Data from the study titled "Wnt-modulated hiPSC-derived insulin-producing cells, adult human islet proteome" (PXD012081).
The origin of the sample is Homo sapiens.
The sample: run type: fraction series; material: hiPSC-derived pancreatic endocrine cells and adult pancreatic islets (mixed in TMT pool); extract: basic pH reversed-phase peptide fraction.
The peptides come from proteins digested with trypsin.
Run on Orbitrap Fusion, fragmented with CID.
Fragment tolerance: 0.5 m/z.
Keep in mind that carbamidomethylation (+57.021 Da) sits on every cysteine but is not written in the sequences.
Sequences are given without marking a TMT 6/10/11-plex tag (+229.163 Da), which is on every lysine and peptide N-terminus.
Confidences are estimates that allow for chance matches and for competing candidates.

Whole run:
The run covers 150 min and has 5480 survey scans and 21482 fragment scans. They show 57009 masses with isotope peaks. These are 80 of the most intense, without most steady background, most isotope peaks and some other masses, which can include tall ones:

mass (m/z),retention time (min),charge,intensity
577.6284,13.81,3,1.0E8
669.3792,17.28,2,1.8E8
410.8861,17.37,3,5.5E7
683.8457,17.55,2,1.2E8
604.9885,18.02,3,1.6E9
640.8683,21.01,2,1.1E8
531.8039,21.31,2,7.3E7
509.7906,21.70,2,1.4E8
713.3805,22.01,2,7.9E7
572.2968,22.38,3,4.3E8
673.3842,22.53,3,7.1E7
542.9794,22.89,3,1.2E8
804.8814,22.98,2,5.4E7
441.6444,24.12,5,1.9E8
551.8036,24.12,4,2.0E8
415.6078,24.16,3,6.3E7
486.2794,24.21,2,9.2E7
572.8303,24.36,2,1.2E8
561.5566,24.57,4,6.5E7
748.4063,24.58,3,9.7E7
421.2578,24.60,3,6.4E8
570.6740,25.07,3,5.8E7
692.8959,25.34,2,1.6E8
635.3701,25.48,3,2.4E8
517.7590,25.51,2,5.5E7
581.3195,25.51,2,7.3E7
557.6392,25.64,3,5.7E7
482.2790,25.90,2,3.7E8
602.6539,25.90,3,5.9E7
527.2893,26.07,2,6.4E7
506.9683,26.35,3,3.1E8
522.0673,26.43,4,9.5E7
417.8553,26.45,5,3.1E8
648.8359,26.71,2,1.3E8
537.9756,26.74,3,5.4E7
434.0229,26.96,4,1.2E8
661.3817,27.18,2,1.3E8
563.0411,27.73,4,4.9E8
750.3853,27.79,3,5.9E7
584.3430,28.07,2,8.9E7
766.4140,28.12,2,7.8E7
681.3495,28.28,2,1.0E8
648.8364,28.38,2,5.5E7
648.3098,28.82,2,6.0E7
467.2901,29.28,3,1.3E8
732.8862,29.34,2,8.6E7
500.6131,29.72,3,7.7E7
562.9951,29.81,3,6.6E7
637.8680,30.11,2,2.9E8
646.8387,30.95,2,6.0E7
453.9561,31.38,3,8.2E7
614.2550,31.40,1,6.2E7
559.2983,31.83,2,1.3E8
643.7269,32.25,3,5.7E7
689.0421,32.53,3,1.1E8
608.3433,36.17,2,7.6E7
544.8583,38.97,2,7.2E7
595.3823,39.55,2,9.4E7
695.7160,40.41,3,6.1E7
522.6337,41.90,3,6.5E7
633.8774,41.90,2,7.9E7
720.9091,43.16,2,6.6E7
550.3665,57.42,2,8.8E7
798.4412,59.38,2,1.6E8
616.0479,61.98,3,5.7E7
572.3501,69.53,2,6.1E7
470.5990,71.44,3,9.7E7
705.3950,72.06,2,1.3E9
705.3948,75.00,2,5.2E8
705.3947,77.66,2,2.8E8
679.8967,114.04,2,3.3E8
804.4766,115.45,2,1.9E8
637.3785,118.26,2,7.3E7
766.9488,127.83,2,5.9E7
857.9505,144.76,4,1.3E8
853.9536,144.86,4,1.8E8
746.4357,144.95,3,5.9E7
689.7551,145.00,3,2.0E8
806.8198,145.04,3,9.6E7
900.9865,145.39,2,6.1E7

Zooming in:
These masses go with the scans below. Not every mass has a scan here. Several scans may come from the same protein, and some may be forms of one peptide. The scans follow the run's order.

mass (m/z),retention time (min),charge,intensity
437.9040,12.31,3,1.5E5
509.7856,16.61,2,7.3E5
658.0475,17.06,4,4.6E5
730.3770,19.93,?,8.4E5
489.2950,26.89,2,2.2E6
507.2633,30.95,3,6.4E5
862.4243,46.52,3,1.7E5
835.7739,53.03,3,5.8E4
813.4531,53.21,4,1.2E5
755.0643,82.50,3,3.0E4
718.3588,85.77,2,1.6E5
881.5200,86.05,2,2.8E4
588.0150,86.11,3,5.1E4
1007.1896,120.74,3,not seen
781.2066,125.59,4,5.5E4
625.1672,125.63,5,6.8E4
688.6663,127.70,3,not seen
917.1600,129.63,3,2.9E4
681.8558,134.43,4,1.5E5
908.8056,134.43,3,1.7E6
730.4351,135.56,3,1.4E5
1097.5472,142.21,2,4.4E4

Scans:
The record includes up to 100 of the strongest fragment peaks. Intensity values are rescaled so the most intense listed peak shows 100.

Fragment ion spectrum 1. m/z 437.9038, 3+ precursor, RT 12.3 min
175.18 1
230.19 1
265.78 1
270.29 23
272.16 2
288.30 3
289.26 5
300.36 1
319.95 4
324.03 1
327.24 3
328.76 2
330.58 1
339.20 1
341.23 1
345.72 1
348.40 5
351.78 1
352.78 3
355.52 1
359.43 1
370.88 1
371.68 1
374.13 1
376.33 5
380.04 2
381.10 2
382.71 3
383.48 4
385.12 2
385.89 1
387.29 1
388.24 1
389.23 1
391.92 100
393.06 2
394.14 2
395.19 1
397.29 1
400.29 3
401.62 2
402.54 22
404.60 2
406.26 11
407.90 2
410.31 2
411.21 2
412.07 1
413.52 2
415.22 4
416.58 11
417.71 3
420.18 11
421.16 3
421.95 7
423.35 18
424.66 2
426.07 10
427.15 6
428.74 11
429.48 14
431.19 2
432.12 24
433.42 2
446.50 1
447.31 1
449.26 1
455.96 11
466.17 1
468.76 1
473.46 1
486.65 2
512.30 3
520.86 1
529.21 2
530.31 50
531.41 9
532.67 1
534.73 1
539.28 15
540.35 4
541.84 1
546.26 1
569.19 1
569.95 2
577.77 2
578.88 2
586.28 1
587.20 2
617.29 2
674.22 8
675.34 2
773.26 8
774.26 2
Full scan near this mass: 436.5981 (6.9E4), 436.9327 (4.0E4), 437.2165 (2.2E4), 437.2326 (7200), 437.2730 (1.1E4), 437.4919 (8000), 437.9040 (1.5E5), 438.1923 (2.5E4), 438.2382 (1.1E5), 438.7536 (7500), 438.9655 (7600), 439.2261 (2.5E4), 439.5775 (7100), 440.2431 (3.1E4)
Matched peaks: y2 (289.26), y4 (539.28), y4^2 (270.29), y5^2 (319.95), y6^2 (348.40), y7^2 (391.92), b2 (415.22), b3 (530.31), b5 (674.22), b6 (773.26), b7^2 (455.96), p-18^3 (432.12), b3 iso1 (531.41), y4 iso1 (540.35), b5 iso1 (675.34), b6 iso1 (774.26)
Ranked matches:
1. NADSGVHLNR 99%

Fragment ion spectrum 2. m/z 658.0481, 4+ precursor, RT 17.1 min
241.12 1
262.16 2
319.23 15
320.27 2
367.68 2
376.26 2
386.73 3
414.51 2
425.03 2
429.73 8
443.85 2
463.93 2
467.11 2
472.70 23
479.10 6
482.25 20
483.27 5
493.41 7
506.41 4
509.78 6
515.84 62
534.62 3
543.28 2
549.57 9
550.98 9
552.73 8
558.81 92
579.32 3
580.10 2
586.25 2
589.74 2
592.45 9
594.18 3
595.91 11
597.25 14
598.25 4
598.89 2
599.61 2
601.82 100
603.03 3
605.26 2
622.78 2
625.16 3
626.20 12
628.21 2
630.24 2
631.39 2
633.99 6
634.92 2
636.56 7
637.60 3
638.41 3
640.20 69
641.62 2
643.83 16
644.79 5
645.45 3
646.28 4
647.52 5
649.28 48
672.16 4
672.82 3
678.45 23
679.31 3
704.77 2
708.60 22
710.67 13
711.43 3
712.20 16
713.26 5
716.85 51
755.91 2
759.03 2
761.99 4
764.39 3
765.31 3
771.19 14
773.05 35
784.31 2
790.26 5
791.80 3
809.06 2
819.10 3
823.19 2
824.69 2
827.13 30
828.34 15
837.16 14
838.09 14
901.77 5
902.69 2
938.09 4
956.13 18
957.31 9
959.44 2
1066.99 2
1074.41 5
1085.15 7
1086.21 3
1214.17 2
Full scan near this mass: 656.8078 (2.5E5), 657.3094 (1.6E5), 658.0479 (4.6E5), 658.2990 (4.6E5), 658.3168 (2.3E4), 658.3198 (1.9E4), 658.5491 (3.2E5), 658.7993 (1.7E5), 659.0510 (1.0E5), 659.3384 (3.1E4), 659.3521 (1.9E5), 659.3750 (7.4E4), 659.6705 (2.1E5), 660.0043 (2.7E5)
Matched peaks: y3 (319.23), y4 (482.25), y5 (597.25), y6 (712.20), y7 (827.13), y8 (956.13), y9^2 (543.28), y11^2 (672.16), b5^2 (550.98), b7^2 (643.83), b8^2 (708.60), b9^2 (773.05), b9^3 (515.84), b10^2 (837.16), b10^3 (558.81), b11^3 (601.82), b12^2 (959.44), b12^3 (640.20), b13^3 (678.45), b14^2 (1074.41), b14^3 (716.85), b15^3 (771.19), y4 iso1 (483.27), y5 iso1 (598.25), y6 iso1 (713.26), y8 iso1 (957.31)
Ranked matches:
1. KFNHDGEEEEEDDDYGSR 99%

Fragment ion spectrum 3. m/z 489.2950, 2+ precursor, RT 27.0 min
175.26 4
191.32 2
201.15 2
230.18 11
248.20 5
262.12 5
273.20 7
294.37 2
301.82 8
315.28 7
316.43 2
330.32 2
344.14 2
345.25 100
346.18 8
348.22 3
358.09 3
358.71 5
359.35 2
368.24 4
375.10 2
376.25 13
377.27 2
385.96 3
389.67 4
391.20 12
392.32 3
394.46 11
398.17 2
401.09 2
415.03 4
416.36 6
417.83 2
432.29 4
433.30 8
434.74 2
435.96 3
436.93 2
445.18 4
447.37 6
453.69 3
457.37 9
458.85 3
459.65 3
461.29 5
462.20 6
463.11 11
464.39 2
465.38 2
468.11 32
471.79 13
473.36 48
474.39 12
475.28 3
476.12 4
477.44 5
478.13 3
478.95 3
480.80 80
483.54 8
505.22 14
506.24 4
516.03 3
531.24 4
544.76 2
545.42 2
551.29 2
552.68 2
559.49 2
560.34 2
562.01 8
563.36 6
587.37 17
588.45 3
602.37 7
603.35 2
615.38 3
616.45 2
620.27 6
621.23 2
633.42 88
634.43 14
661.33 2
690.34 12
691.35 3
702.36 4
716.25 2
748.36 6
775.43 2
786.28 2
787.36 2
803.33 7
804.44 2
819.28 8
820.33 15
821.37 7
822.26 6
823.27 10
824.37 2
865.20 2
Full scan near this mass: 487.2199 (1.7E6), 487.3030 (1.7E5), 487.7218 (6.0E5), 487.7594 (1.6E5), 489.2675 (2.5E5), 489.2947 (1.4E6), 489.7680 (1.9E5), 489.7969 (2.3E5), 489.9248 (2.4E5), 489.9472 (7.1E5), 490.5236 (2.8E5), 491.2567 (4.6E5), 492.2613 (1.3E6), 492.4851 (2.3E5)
Matched peaks: y1 (175.26), y3 (345.25), y5 (473.36), y6 (620.27), b1 (358.09), b2 (505.22), b4 (633.42), b5 (690.34), b6 (803.33), b4-18 (615.38), a1 (330.32), y5 iso1 (474.39), b2 iso1 (506.24), y6 iso1 (621.23), b4 iso1 (634.43), b5 iso1 (691.35), b6 iso1 (804.44)
Ranked matches:
1. QFGAGIR 90%

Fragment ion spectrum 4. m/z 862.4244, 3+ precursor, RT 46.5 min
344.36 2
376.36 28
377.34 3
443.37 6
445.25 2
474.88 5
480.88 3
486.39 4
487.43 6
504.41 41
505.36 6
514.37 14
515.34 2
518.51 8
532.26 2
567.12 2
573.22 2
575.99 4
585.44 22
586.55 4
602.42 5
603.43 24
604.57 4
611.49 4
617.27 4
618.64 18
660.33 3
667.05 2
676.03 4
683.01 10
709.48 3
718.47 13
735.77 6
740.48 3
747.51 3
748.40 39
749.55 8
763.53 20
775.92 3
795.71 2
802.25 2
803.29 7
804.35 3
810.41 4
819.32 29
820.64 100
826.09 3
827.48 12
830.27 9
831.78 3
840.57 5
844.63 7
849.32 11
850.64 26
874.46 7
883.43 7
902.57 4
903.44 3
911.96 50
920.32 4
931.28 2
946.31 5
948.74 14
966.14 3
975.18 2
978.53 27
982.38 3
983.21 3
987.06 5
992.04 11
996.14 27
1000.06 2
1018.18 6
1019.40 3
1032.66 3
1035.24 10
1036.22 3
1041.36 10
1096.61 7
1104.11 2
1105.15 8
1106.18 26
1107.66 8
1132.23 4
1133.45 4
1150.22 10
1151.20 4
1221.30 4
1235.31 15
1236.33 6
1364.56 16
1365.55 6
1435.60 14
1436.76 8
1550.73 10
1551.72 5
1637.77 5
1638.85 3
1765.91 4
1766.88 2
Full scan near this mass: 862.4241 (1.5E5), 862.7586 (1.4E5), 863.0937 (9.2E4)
Matched peaks: y1 (376.36), y2 (504.41), y3 (603.43), y4 (763.53), y5 (820.64), y6 (948.74), y9^2 (611.49), y10^2 (676.03), y11^2 (740.48), b1 (344.36), b2 (443.37), b3 (514.37), b5 (748.40), b6 (849.32), b7 (978.53), b9^2 (618.64), b10 (1364.56), b10^2 (683.01), b11 (1435.60), b11^2 (718.47), b12 (1550.73), b12^2 (775.92), b13 (1637.77), b13^2 (819.32), b14 (1765.91), b14^2 (883.43), b15^2 (911.96), b17^2 (1041.36), b4 or y3-18 (585.44), b16^2 or y15-18^2 (992.04), y1 iso1 (377.34), y2 iso1 (505.36), b3 iso1 (515.34), y3 iso1 (604.57), b5 iso1 (749.55), b10 iso1 (1365.55), b11 iso1 (1436.76), b12 iso1 (1551.72), b13 iso1 (1638.85), b14 iso1 (1766.88)
Ranked matches:
1. NVAAYTEQEEADSQGCVQK 99%

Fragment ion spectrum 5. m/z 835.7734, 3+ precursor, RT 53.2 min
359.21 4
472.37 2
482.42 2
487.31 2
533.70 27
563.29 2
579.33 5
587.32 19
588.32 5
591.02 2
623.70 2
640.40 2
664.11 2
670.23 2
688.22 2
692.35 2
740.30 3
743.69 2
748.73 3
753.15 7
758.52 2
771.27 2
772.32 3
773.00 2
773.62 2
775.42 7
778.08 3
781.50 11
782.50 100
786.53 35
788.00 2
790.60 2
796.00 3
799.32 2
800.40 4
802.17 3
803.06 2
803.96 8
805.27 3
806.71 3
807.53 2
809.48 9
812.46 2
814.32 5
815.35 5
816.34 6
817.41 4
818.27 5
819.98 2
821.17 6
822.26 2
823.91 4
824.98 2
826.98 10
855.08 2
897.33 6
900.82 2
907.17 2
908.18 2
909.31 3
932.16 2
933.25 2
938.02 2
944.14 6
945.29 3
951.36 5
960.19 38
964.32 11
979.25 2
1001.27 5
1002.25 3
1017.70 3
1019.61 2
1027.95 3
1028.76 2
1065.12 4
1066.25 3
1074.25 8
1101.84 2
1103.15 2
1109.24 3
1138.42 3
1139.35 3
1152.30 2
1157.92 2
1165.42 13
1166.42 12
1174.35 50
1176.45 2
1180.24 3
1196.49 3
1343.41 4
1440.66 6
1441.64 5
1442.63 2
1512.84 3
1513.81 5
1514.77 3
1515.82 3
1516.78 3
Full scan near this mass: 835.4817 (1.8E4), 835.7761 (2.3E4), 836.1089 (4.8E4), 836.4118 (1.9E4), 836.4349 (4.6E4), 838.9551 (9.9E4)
Matched peaks: y4 (579.33), y6^2 (533.70), y11^2 (781.50), y14^2 (960.19), y16^2 (1074.25), b1 (359.21), b2 (472.37), b3 (587.32), b4 (688.22), b5 (816.34), b11 (1440.66), b13^2 (964.32), b14^2 (1027.95), b5-17 (799.32), b3 iso1 (588.32), b11 iso1 (1441.64)
Ranked matches:
1. ELDTQQGPQVDKEQFER 99%

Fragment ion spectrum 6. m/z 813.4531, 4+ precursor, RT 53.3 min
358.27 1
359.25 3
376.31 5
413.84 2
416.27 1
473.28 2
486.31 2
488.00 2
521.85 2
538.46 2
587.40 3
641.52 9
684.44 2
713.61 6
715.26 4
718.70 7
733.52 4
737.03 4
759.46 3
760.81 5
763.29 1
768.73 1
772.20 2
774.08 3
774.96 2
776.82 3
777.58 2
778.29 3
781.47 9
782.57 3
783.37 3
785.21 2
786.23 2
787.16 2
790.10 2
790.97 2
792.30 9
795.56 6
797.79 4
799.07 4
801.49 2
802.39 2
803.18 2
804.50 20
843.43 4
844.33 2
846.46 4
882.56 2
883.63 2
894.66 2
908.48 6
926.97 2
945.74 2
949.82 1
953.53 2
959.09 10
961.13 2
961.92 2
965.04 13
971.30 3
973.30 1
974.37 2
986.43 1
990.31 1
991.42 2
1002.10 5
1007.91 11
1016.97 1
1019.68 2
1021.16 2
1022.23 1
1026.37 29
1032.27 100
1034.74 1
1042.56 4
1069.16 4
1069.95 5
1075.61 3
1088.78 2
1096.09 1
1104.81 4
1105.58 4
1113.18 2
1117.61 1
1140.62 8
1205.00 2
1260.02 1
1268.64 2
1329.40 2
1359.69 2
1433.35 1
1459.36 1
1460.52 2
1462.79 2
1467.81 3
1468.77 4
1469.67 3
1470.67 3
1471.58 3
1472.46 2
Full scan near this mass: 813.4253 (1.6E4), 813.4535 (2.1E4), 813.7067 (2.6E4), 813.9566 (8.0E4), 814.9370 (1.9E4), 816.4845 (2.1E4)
Matched peaks: y1 (376.31), y2 (733.52), y5 (1075.61), y10^3 (641.52), y11^2 (1026.37), y14^2 (1140.62), y16^2 (1268.64), y20^3 (965.04), b4 (587.40), b5 (715.26), b6 (843.43), b8 (1042.56), b13^2 (908.48), b15^2 (1032.27), y20-18^3 or b20^3 (959.09), b6 iso1 (844.33)
Ranked matches:
1. EGGNQQQAASEKESCITQLKK 99%

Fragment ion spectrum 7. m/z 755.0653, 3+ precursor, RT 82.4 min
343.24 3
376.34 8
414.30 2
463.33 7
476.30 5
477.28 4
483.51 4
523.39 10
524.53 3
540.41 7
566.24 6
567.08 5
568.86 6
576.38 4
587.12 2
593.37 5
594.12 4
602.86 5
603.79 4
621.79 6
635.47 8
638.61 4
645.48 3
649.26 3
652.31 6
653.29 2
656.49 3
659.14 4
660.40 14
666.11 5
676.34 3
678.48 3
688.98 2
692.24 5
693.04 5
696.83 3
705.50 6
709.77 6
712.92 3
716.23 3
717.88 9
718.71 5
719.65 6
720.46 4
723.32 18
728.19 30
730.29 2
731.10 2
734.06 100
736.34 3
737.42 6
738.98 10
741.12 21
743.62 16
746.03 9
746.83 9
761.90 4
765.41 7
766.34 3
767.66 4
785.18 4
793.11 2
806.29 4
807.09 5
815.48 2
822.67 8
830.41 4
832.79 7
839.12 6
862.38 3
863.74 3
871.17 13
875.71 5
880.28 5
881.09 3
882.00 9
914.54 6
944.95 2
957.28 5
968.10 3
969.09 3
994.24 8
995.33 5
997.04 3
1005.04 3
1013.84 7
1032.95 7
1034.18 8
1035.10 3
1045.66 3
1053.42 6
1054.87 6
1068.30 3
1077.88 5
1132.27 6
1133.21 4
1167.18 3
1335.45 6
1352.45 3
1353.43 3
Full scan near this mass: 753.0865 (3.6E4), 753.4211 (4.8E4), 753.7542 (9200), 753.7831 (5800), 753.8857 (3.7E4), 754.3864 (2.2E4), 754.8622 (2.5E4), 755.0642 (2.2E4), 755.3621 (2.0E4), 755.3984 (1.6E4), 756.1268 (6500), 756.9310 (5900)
Matched peaks: y1 (376.34), y2 (523.39), y3 (652.31), y4 (765.41), b1 (343.24), b9^2 (635.47), b13^2 (871.17), y2 iso1 (524.53), y3 iso1 (653.29), y4 iso1 (766.34)
Ranked matches:
1. LLSNM[Oxidation]EAQHNDLEFK 99%

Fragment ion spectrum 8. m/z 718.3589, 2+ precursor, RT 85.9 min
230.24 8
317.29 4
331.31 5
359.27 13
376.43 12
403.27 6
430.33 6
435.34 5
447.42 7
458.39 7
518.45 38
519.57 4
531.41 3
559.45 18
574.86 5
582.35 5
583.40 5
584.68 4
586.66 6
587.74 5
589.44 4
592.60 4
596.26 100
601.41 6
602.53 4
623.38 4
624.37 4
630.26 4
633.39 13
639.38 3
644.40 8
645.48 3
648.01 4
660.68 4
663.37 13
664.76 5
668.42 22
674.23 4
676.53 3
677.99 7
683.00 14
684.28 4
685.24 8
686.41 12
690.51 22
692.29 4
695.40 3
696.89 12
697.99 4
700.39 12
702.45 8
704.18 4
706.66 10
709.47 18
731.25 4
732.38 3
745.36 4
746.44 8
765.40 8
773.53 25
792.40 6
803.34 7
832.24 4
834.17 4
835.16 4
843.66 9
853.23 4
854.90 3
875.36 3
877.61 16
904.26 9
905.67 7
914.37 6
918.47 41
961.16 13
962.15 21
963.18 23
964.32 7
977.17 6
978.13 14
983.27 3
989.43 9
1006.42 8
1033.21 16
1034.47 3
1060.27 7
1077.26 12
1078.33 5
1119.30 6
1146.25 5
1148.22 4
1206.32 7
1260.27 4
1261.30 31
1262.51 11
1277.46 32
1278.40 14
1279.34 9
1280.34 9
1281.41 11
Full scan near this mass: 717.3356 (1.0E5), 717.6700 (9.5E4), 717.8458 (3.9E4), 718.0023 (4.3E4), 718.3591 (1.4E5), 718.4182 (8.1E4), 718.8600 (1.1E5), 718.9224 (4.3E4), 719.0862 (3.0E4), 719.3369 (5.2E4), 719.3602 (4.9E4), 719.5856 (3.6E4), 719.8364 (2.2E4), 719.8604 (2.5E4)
Matched peaks: y7 (978.13), y8 (1077.26), b5 (904.26), b6 (1033.21), b7 (1146.25), b8 (1261.30), y7-17 (961.16), y8-17 (1060.27), p-18^2 (709.47), y8 iso1 (1078.33)
Ranked matches:
1. EVWEMELDR 99%

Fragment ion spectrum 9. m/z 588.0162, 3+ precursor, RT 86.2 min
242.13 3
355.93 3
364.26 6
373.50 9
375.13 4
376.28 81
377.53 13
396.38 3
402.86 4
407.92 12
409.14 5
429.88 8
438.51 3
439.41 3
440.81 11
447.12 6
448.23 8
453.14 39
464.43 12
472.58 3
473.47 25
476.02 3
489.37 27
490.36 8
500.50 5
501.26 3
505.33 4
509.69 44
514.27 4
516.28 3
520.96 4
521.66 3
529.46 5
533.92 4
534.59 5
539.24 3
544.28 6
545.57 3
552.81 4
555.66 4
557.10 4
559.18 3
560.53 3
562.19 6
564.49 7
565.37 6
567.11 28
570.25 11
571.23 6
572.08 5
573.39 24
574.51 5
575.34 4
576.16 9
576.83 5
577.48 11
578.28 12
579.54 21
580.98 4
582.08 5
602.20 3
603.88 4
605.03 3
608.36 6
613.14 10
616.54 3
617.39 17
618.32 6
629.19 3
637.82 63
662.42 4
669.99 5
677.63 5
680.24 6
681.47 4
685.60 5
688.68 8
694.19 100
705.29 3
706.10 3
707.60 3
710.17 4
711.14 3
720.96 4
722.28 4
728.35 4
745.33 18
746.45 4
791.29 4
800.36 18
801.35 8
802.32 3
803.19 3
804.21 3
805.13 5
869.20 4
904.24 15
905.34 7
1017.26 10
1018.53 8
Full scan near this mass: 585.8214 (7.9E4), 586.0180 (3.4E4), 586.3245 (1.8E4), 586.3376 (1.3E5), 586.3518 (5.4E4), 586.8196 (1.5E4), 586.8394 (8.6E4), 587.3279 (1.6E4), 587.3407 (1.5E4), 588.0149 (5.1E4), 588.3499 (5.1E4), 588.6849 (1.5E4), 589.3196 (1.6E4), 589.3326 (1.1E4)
Matched peaks: y1 (376.28), y2 (489.37), y3 (617.39), y4 (745.33), y5^2 (429.88), b3 (576.16), b5 (791.29), b6 (904.24), b6^2 (453.14), b7 (1017.26), b7^2 (509.69), b8^2 (573.39), b9^2 (637.82), b10^2 (694.19), y2 iso1 (490.36), y3 iso1 (618.32), y4 iso1 (746.45), b6 iso1 (905.34)
Ranked matches:
1. AQM[Oxidation]TNILQQIK 99%

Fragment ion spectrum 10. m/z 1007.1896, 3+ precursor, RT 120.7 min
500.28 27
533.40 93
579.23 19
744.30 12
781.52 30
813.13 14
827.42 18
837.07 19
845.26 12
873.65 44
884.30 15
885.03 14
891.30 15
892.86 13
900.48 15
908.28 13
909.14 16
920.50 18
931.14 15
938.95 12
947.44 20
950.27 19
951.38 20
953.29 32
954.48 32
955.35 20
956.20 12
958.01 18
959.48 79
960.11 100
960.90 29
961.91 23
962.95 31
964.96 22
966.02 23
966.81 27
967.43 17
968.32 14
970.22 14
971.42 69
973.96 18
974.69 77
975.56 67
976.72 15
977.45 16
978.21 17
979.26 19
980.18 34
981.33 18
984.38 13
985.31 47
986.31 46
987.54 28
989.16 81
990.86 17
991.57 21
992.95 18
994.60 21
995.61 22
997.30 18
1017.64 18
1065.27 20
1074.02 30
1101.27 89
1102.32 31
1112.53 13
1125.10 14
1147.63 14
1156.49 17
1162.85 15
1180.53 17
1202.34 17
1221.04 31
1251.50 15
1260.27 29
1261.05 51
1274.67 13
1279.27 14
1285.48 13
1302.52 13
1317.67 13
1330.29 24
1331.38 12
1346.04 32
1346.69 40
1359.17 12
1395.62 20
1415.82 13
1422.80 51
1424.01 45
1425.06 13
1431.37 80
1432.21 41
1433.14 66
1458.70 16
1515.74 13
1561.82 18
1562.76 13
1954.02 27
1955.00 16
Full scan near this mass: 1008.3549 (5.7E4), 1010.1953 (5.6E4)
Relative to scan 5, this peptide measures about 514.25 Da heavier. Recurring here: scan 5's y6^2, y11^2, y14^2 and y16^2. Shifted by that mass, divided by the ion's charge: scan 5's b3 to 1101.27 (b8 here), b4 to 1202.34 (b9 here), b13^2 to 1221.04 (b18^2 here), b14^2 to 1285.48 (b19^2 here).
Matched peaks: y6 (1065.27), y6^2 (533.40), y7 (1180.53), y11 (1561.82), y11^2 (781.52), y14^2 (960.11), y15^2 (1017.64), y16^2 (1074.02), y19^2 (1261.05), y20^2 (1317.67), y21^2 (1346.04), b3 (500.28), b5 (744.30), b8 (1101.27), b9 (1202.34), b11 (1458.70), b12 (1515.74), b15^2 (920.50), b16^2 (978.21), b17^2 (1156.49), b18^2 (1221.04), b19^2 (1285.48), b21^2 (1422.80), b17-18^2 (1147.63), a10 (1302.52), y4 or b4-18 (579.23), y12^2 or a6 (845.26), b8 iso1 (1102.32), y11 iso1 (1562.76)
Ranked matches:
1. VGNPFELDTQQGPQVDKEQFER 99%

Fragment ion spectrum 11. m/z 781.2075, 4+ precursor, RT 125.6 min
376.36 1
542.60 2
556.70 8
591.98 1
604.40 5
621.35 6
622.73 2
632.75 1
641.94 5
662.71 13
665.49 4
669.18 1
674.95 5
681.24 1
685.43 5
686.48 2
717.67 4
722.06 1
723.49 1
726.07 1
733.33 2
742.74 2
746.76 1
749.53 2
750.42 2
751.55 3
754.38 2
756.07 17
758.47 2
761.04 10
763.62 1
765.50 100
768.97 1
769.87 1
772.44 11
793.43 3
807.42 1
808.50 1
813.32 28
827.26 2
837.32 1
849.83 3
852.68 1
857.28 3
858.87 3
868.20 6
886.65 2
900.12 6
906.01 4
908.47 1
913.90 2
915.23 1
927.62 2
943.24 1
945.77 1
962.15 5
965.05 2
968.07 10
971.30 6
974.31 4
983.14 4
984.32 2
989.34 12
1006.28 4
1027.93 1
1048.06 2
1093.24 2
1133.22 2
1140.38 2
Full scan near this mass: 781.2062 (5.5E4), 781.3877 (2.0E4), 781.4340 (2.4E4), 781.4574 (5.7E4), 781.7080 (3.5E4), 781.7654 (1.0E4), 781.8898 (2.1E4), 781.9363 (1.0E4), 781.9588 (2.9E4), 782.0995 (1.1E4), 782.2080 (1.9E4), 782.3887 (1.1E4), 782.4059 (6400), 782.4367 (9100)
Matched peaks: y5 (685.43), y13^2 (900.12), y15^2 (1006.28), b8^2 (662.71), b11^2 (962.15), b14^2 (1133.22), b14^3 (756.07), b16^3 (813.32), y5 iso1 (686.48)
Ranked matches:
1. IANLLKPDKEIVQDGDHM[Oxidation]IIR 98%

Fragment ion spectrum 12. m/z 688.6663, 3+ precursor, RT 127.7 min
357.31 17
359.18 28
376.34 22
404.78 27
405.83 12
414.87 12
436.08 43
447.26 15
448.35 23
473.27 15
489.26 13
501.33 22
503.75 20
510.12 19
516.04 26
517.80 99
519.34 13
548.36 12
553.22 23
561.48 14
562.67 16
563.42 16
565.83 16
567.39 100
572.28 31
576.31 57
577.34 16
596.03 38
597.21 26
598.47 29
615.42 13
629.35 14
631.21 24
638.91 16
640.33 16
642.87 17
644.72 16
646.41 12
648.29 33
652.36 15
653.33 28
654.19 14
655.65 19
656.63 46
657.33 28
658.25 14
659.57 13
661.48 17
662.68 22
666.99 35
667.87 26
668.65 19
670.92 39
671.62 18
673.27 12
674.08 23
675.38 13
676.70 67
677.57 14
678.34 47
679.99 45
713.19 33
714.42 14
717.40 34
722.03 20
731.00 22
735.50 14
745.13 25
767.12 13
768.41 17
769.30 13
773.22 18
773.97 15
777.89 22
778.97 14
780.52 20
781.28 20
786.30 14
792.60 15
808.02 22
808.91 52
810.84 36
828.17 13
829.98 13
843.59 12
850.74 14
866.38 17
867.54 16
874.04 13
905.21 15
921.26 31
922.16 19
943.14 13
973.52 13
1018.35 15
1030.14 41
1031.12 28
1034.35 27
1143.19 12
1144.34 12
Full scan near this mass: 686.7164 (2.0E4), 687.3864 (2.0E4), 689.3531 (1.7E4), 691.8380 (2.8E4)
Matched peaks: y5 (576.31), y6 (713.19), y7 (828.17), y8 (943.14), y9 (1030.14), y10^2 (572.28), b4 (648.29), b6 (921.26), b7 (1034.35), b10^2 (676.70), b13^2 (808.91), b12^2 or y13-18^2 (773.22), y5 iso1 (577.34), b6 iso1 (922.16), y9 iso1 (1031.12)
Ranked matches:
1. DGVFCLLSDDHGASWR 99%

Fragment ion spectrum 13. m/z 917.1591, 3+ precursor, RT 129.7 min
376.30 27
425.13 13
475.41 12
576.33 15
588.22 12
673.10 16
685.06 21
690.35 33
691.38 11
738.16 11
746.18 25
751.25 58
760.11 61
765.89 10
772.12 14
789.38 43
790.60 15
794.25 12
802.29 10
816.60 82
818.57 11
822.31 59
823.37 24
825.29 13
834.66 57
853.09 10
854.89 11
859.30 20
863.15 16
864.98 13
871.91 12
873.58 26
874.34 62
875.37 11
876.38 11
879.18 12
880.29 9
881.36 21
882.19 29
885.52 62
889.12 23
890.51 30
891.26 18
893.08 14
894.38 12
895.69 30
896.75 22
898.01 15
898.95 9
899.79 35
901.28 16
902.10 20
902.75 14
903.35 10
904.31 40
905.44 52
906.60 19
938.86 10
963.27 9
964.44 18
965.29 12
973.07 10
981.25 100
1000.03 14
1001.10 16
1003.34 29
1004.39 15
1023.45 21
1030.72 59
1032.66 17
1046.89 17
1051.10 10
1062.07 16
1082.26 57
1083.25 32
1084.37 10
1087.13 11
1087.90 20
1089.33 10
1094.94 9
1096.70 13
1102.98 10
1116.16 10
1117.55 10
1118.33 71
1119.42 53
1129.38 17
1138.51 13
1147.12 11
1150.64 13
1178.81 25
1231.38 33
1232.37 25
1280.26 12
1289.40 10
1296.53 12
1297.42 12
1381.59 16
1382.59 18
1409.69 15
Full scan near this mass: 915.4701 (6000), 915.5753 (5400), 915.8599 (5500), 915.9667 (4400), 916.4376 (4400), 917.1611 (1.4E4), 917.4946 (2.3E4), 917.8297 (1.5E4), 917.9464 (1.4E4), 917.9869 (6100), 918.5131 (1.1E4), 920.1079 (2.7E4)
Matched peaks: y3 (576.33), y4 (690.35), y5 (789.38), y6 (904.31), y7 (1003.34), y8 (1118.33), y9 (1231.38), y10^2 (685.06), y13^2 (834.66), y15^2 (964.44), y16^2 (1000.03), y18^2 (1147.12), b3 (588.22), b4 (751.25), b5 (822.31), b7 (1082.26), b10 (1381.59), b11^2 (760.11), b12^2 (816.60), b13^2 (874.34), b15^2 (981.25), b16^2 (1030.72), b6-18 (901.28), y1 or b4^2 (376.30), b5 iso1 (823.37), y7 iso1 (1004.39), b7 iso1 (1083.25), y8 iso1 (1119.42), y9 iso1 (1232.37)
Ranked matches:
1. QVMYAPYPTTHIDVDVNTVK 99%

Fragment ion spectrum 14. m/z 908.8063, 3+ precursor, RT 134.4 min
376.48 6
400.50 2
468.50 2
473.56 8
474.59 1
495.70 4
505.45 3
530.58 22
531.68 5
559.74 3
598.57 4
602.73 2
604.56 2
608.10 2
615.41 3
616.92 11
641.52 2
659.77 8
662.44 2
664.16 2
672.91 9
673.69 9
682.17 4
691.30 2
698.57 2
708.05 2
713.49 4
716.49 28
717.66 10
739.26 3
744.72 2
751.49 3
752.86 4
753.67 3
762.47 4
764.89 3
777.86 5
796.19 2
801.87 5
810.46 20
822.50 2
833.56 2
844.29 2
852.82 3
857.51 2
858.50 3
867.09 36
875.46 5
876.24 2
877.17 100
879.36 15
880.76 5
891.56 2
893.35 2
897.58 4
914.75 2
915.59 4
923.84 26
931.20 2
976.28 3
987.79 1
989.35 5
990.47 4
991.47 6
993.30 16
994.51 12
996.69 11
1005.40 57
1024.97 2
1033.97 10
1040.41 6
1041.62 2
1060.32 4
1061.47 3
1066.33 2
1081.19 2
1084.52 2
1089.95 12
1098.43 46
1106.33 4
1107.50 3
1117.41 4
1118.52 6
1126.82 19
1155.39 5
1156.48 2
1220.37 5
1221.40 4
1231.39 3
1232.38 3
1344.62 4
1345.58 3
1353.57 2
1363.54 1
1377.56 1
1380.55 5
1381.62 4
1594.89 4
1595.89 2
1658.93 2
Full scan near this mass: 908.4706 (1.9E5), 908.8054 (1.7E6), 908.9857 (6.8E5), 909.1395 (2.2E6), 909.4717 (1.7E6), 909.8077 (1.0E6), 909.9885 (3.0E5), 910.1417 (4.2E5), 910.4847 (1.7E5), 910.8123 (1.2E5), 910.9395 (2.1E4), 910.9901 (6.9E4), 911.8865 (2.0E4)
Matched peaks: y1 (376.48), y2 (473.56), y3 (530.58), y4 (659.77), y5 (716.49), y6 (879.36), b2 (468.50), b3 (615.41), b4 (762.47), b10^2 (672.91), b14^2 (923.84), b15^2 (1005.40), b16^2 (1033.97), b17^2 (1098.43), b18^2 (1126.82), y5-18 (698.57), y2 iso1 (474.59), y3 iso1 (531.68), y5 iso1 (717.66)
Ranked matches:
1. THFFLNAGNLCNLNYGEGPK 99%

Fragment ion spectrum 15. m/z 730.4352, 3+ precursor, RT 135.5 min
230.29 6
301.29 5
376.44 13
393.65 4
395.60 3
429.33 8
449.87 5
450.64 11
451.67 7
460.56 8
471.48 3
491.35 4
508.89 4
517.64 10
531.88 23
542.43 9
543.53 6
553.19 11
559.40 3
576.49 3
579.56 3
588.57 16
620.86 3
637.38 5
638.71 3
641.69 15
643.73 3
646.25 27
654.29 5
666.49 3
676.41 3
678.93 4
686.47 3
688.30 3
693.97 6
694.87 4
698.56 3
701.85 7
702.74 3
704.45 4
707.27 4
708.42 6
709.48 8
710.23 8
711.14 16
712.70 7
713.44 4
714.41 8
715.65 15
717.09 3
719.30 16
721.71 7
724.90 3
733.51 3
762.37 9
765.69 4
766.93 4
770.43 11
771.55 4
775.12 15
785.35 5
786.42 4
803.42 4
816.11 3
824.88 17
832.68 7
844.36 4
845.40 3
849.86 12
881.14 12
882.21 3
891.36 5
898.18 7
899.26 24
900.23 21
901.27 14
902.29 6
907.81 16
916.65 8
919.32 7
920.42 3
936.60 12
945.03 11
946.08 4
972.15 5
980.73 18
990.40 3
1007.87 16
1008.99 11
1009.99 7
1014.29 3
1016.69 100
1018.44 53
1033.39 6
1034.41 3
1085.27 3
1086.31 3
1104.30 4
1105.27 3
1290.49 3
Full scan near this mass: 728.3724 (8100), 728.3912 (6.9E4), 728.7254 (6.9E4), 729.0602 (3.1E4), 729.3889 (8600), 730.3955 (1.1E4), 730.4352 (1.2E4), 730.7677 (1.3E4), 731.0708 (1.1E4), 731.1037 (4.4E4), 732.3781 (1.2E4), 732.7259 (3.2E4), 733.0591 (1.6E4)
Matched peaks: y1 (376.44), y2 (733.51), y3 (832.68), y5^2 (517.64), y6^2 (553.19), y7^2 (646.25), y9^2 (775.12), y10^2 (824.88), y11^2 (881.14), y12^2 (945.03), b1 (301.29), b2 (429.33), b3 (542.43), b4 (641.69), b5 (770.43), b6^2 (450.64), b12^2 (907.81), y2-18 (715.65), y5-17 (1016.69), b5 iso1 (771.55)
Ranked matches:
1. AQLVEEWANSVKK 99%

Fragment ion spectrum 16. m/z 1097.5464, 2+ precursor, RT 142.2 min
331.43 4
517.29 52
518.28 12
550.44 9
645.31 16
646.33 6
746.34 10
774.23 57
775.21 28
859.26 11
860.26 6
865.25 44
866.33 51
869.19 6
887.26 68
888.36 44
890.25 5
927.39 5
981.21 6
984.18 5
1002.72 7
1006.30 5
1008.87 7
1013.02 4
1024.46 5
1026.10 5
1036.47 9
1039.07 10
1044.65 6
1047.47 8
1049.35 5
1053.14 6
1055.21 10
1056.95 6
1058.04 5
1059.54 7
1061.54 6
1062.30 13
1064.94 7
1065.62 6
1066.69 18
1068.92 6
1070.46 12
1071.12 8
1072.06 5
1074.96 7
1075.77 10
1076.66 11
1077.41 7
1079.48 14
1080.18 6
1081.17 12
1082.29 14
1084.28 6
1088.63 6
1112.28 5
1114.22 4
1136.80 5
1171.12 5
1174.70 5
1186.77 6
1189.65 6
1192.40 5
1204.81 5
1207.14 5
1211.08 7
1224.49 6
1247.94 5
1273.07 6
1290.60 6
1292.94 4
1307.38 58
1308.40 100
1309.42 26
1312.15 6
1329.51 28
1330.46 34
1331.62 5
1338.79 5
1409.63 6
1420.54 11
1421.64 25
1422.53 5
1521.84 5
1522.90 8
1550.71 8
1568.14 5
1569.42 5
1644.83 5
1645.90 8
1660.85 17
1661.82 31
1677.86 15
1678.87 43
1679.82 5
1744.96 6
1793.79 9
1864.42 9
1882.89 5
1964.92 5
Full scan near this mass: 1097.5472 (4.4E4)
Matched peaks: y4 (550.44), y6 (865.25), y8 (1081.17), y10 (1307.38), y11 (1420.54), y13 (1677.86), b3 (517.29), b4 (645.31), b5 (774.23), b6 (887.26), b7 (984.18), b10 (1329.51), y9-18 (1192.40), y10-17 (1290.60), b6-18 (869.19), a5 (746.34), a6 (859.26), b3 iso1 (518.28), b4 iso1 (646.33), b5 iso1 (775.21), b6 iso1 (888.36)
Ranked matches:
1. TADQEIPETDWEVYLR 99%

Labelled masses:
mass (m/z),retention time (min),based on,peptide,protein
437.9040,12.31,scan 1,NADSGVHLNR,ZC3H14
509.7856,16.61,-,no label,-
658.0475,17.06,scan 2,KFNHDGEEEEEDDDYGSR,ZC3H14
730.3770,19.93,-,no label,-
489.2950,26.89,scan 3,QFGAGIR,SAMM50
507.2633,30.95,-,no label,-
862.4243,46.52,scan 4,NVAAYTEQEEADSQGCVQK,GOLGA4
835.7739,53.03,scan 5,ELDTQQGPQVDKEQFER,ALDH1B1
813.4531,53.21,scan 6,EGGNQQQAASEKESCITQLKK,GOLGA4
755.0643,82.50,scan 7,LLSNM[Oxidation]EAQHNDLEFK,GOLGA4
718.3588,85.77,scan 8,EVWEMELDR,RNF214
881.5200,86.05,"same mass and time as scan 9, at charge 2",AQM[Oxidation]TNILQQIK,RNF214
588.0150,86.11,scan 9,AQM[Oxidation]TNILQQIK,RNF214
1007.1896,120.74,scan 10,VGNPFELDTQQGPQVDKEQFER,ALDH1B1
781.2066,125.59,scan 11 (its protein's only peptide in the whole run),IANLLKPDKEIVQDGDHM[Oxidation]IIR,RBP1 (rests on one peptide)
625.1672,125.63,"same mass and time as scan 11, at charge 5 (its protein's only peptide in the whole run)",IANLLKPDKEIVQDGDHM[Oxidation]IIR,RBP1 (rests on one peptide)
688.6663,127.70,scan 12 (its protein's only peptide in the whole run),DGVFCLLSDDHGASWR,NEU1 (rests on one peptide)
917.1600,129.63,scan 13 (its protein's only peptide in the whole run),QVMYAPYPTTHIDVDVNTVK,C9orf72 (rests on one peptide)
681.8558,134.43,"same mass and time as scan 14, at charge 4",THFFLNAGNLCNLNYGEGPK,SAMM50
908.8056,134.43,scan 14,THFFLNAGNLCNLNYGEGPK,SAMM50
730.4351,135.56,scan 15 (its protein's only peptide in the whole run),AQLVEEWANSVKK,SERPINI1 (rests on one peptide)
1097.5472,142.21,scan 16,TADQEIPETDWEVYLR,RFC3

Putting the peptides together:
- Scans 1 and 2: 2 peptides of Zinc finger CCCH domain-containing protein 14 (ZC3H14, Q6PJT7). These scans cover residues 222-231 and 307-324 of its 736 residues.
- Scans 3 and 14: 2 peptides of Sorting and assembly machinery component 50 homolog (SAMM50, Q9Y512). These scans cover residues 393-412 and 461-467 of its 469 residues.
- Scans 4, 6 and 7: 3 peptides of Golgin subfamily A member 4 (GOLGA4, Q13439). These scans cover residues 1326-1346, 1714-1732 and 1917-1931 of its 2230 residues.
- Scans 5 and 10: 2 peptides of Aldehyde dehydrogenase X, mitochondrial (ALDH1B1, P30837). These scans cover residues 348-369 of its 517 residues.
- Scans 8 and 9: 2 peptides of RING finger protein 214 (RNF214, Q8ND24). These scans cover residues 321-329 and 572-582 of its 703 residues.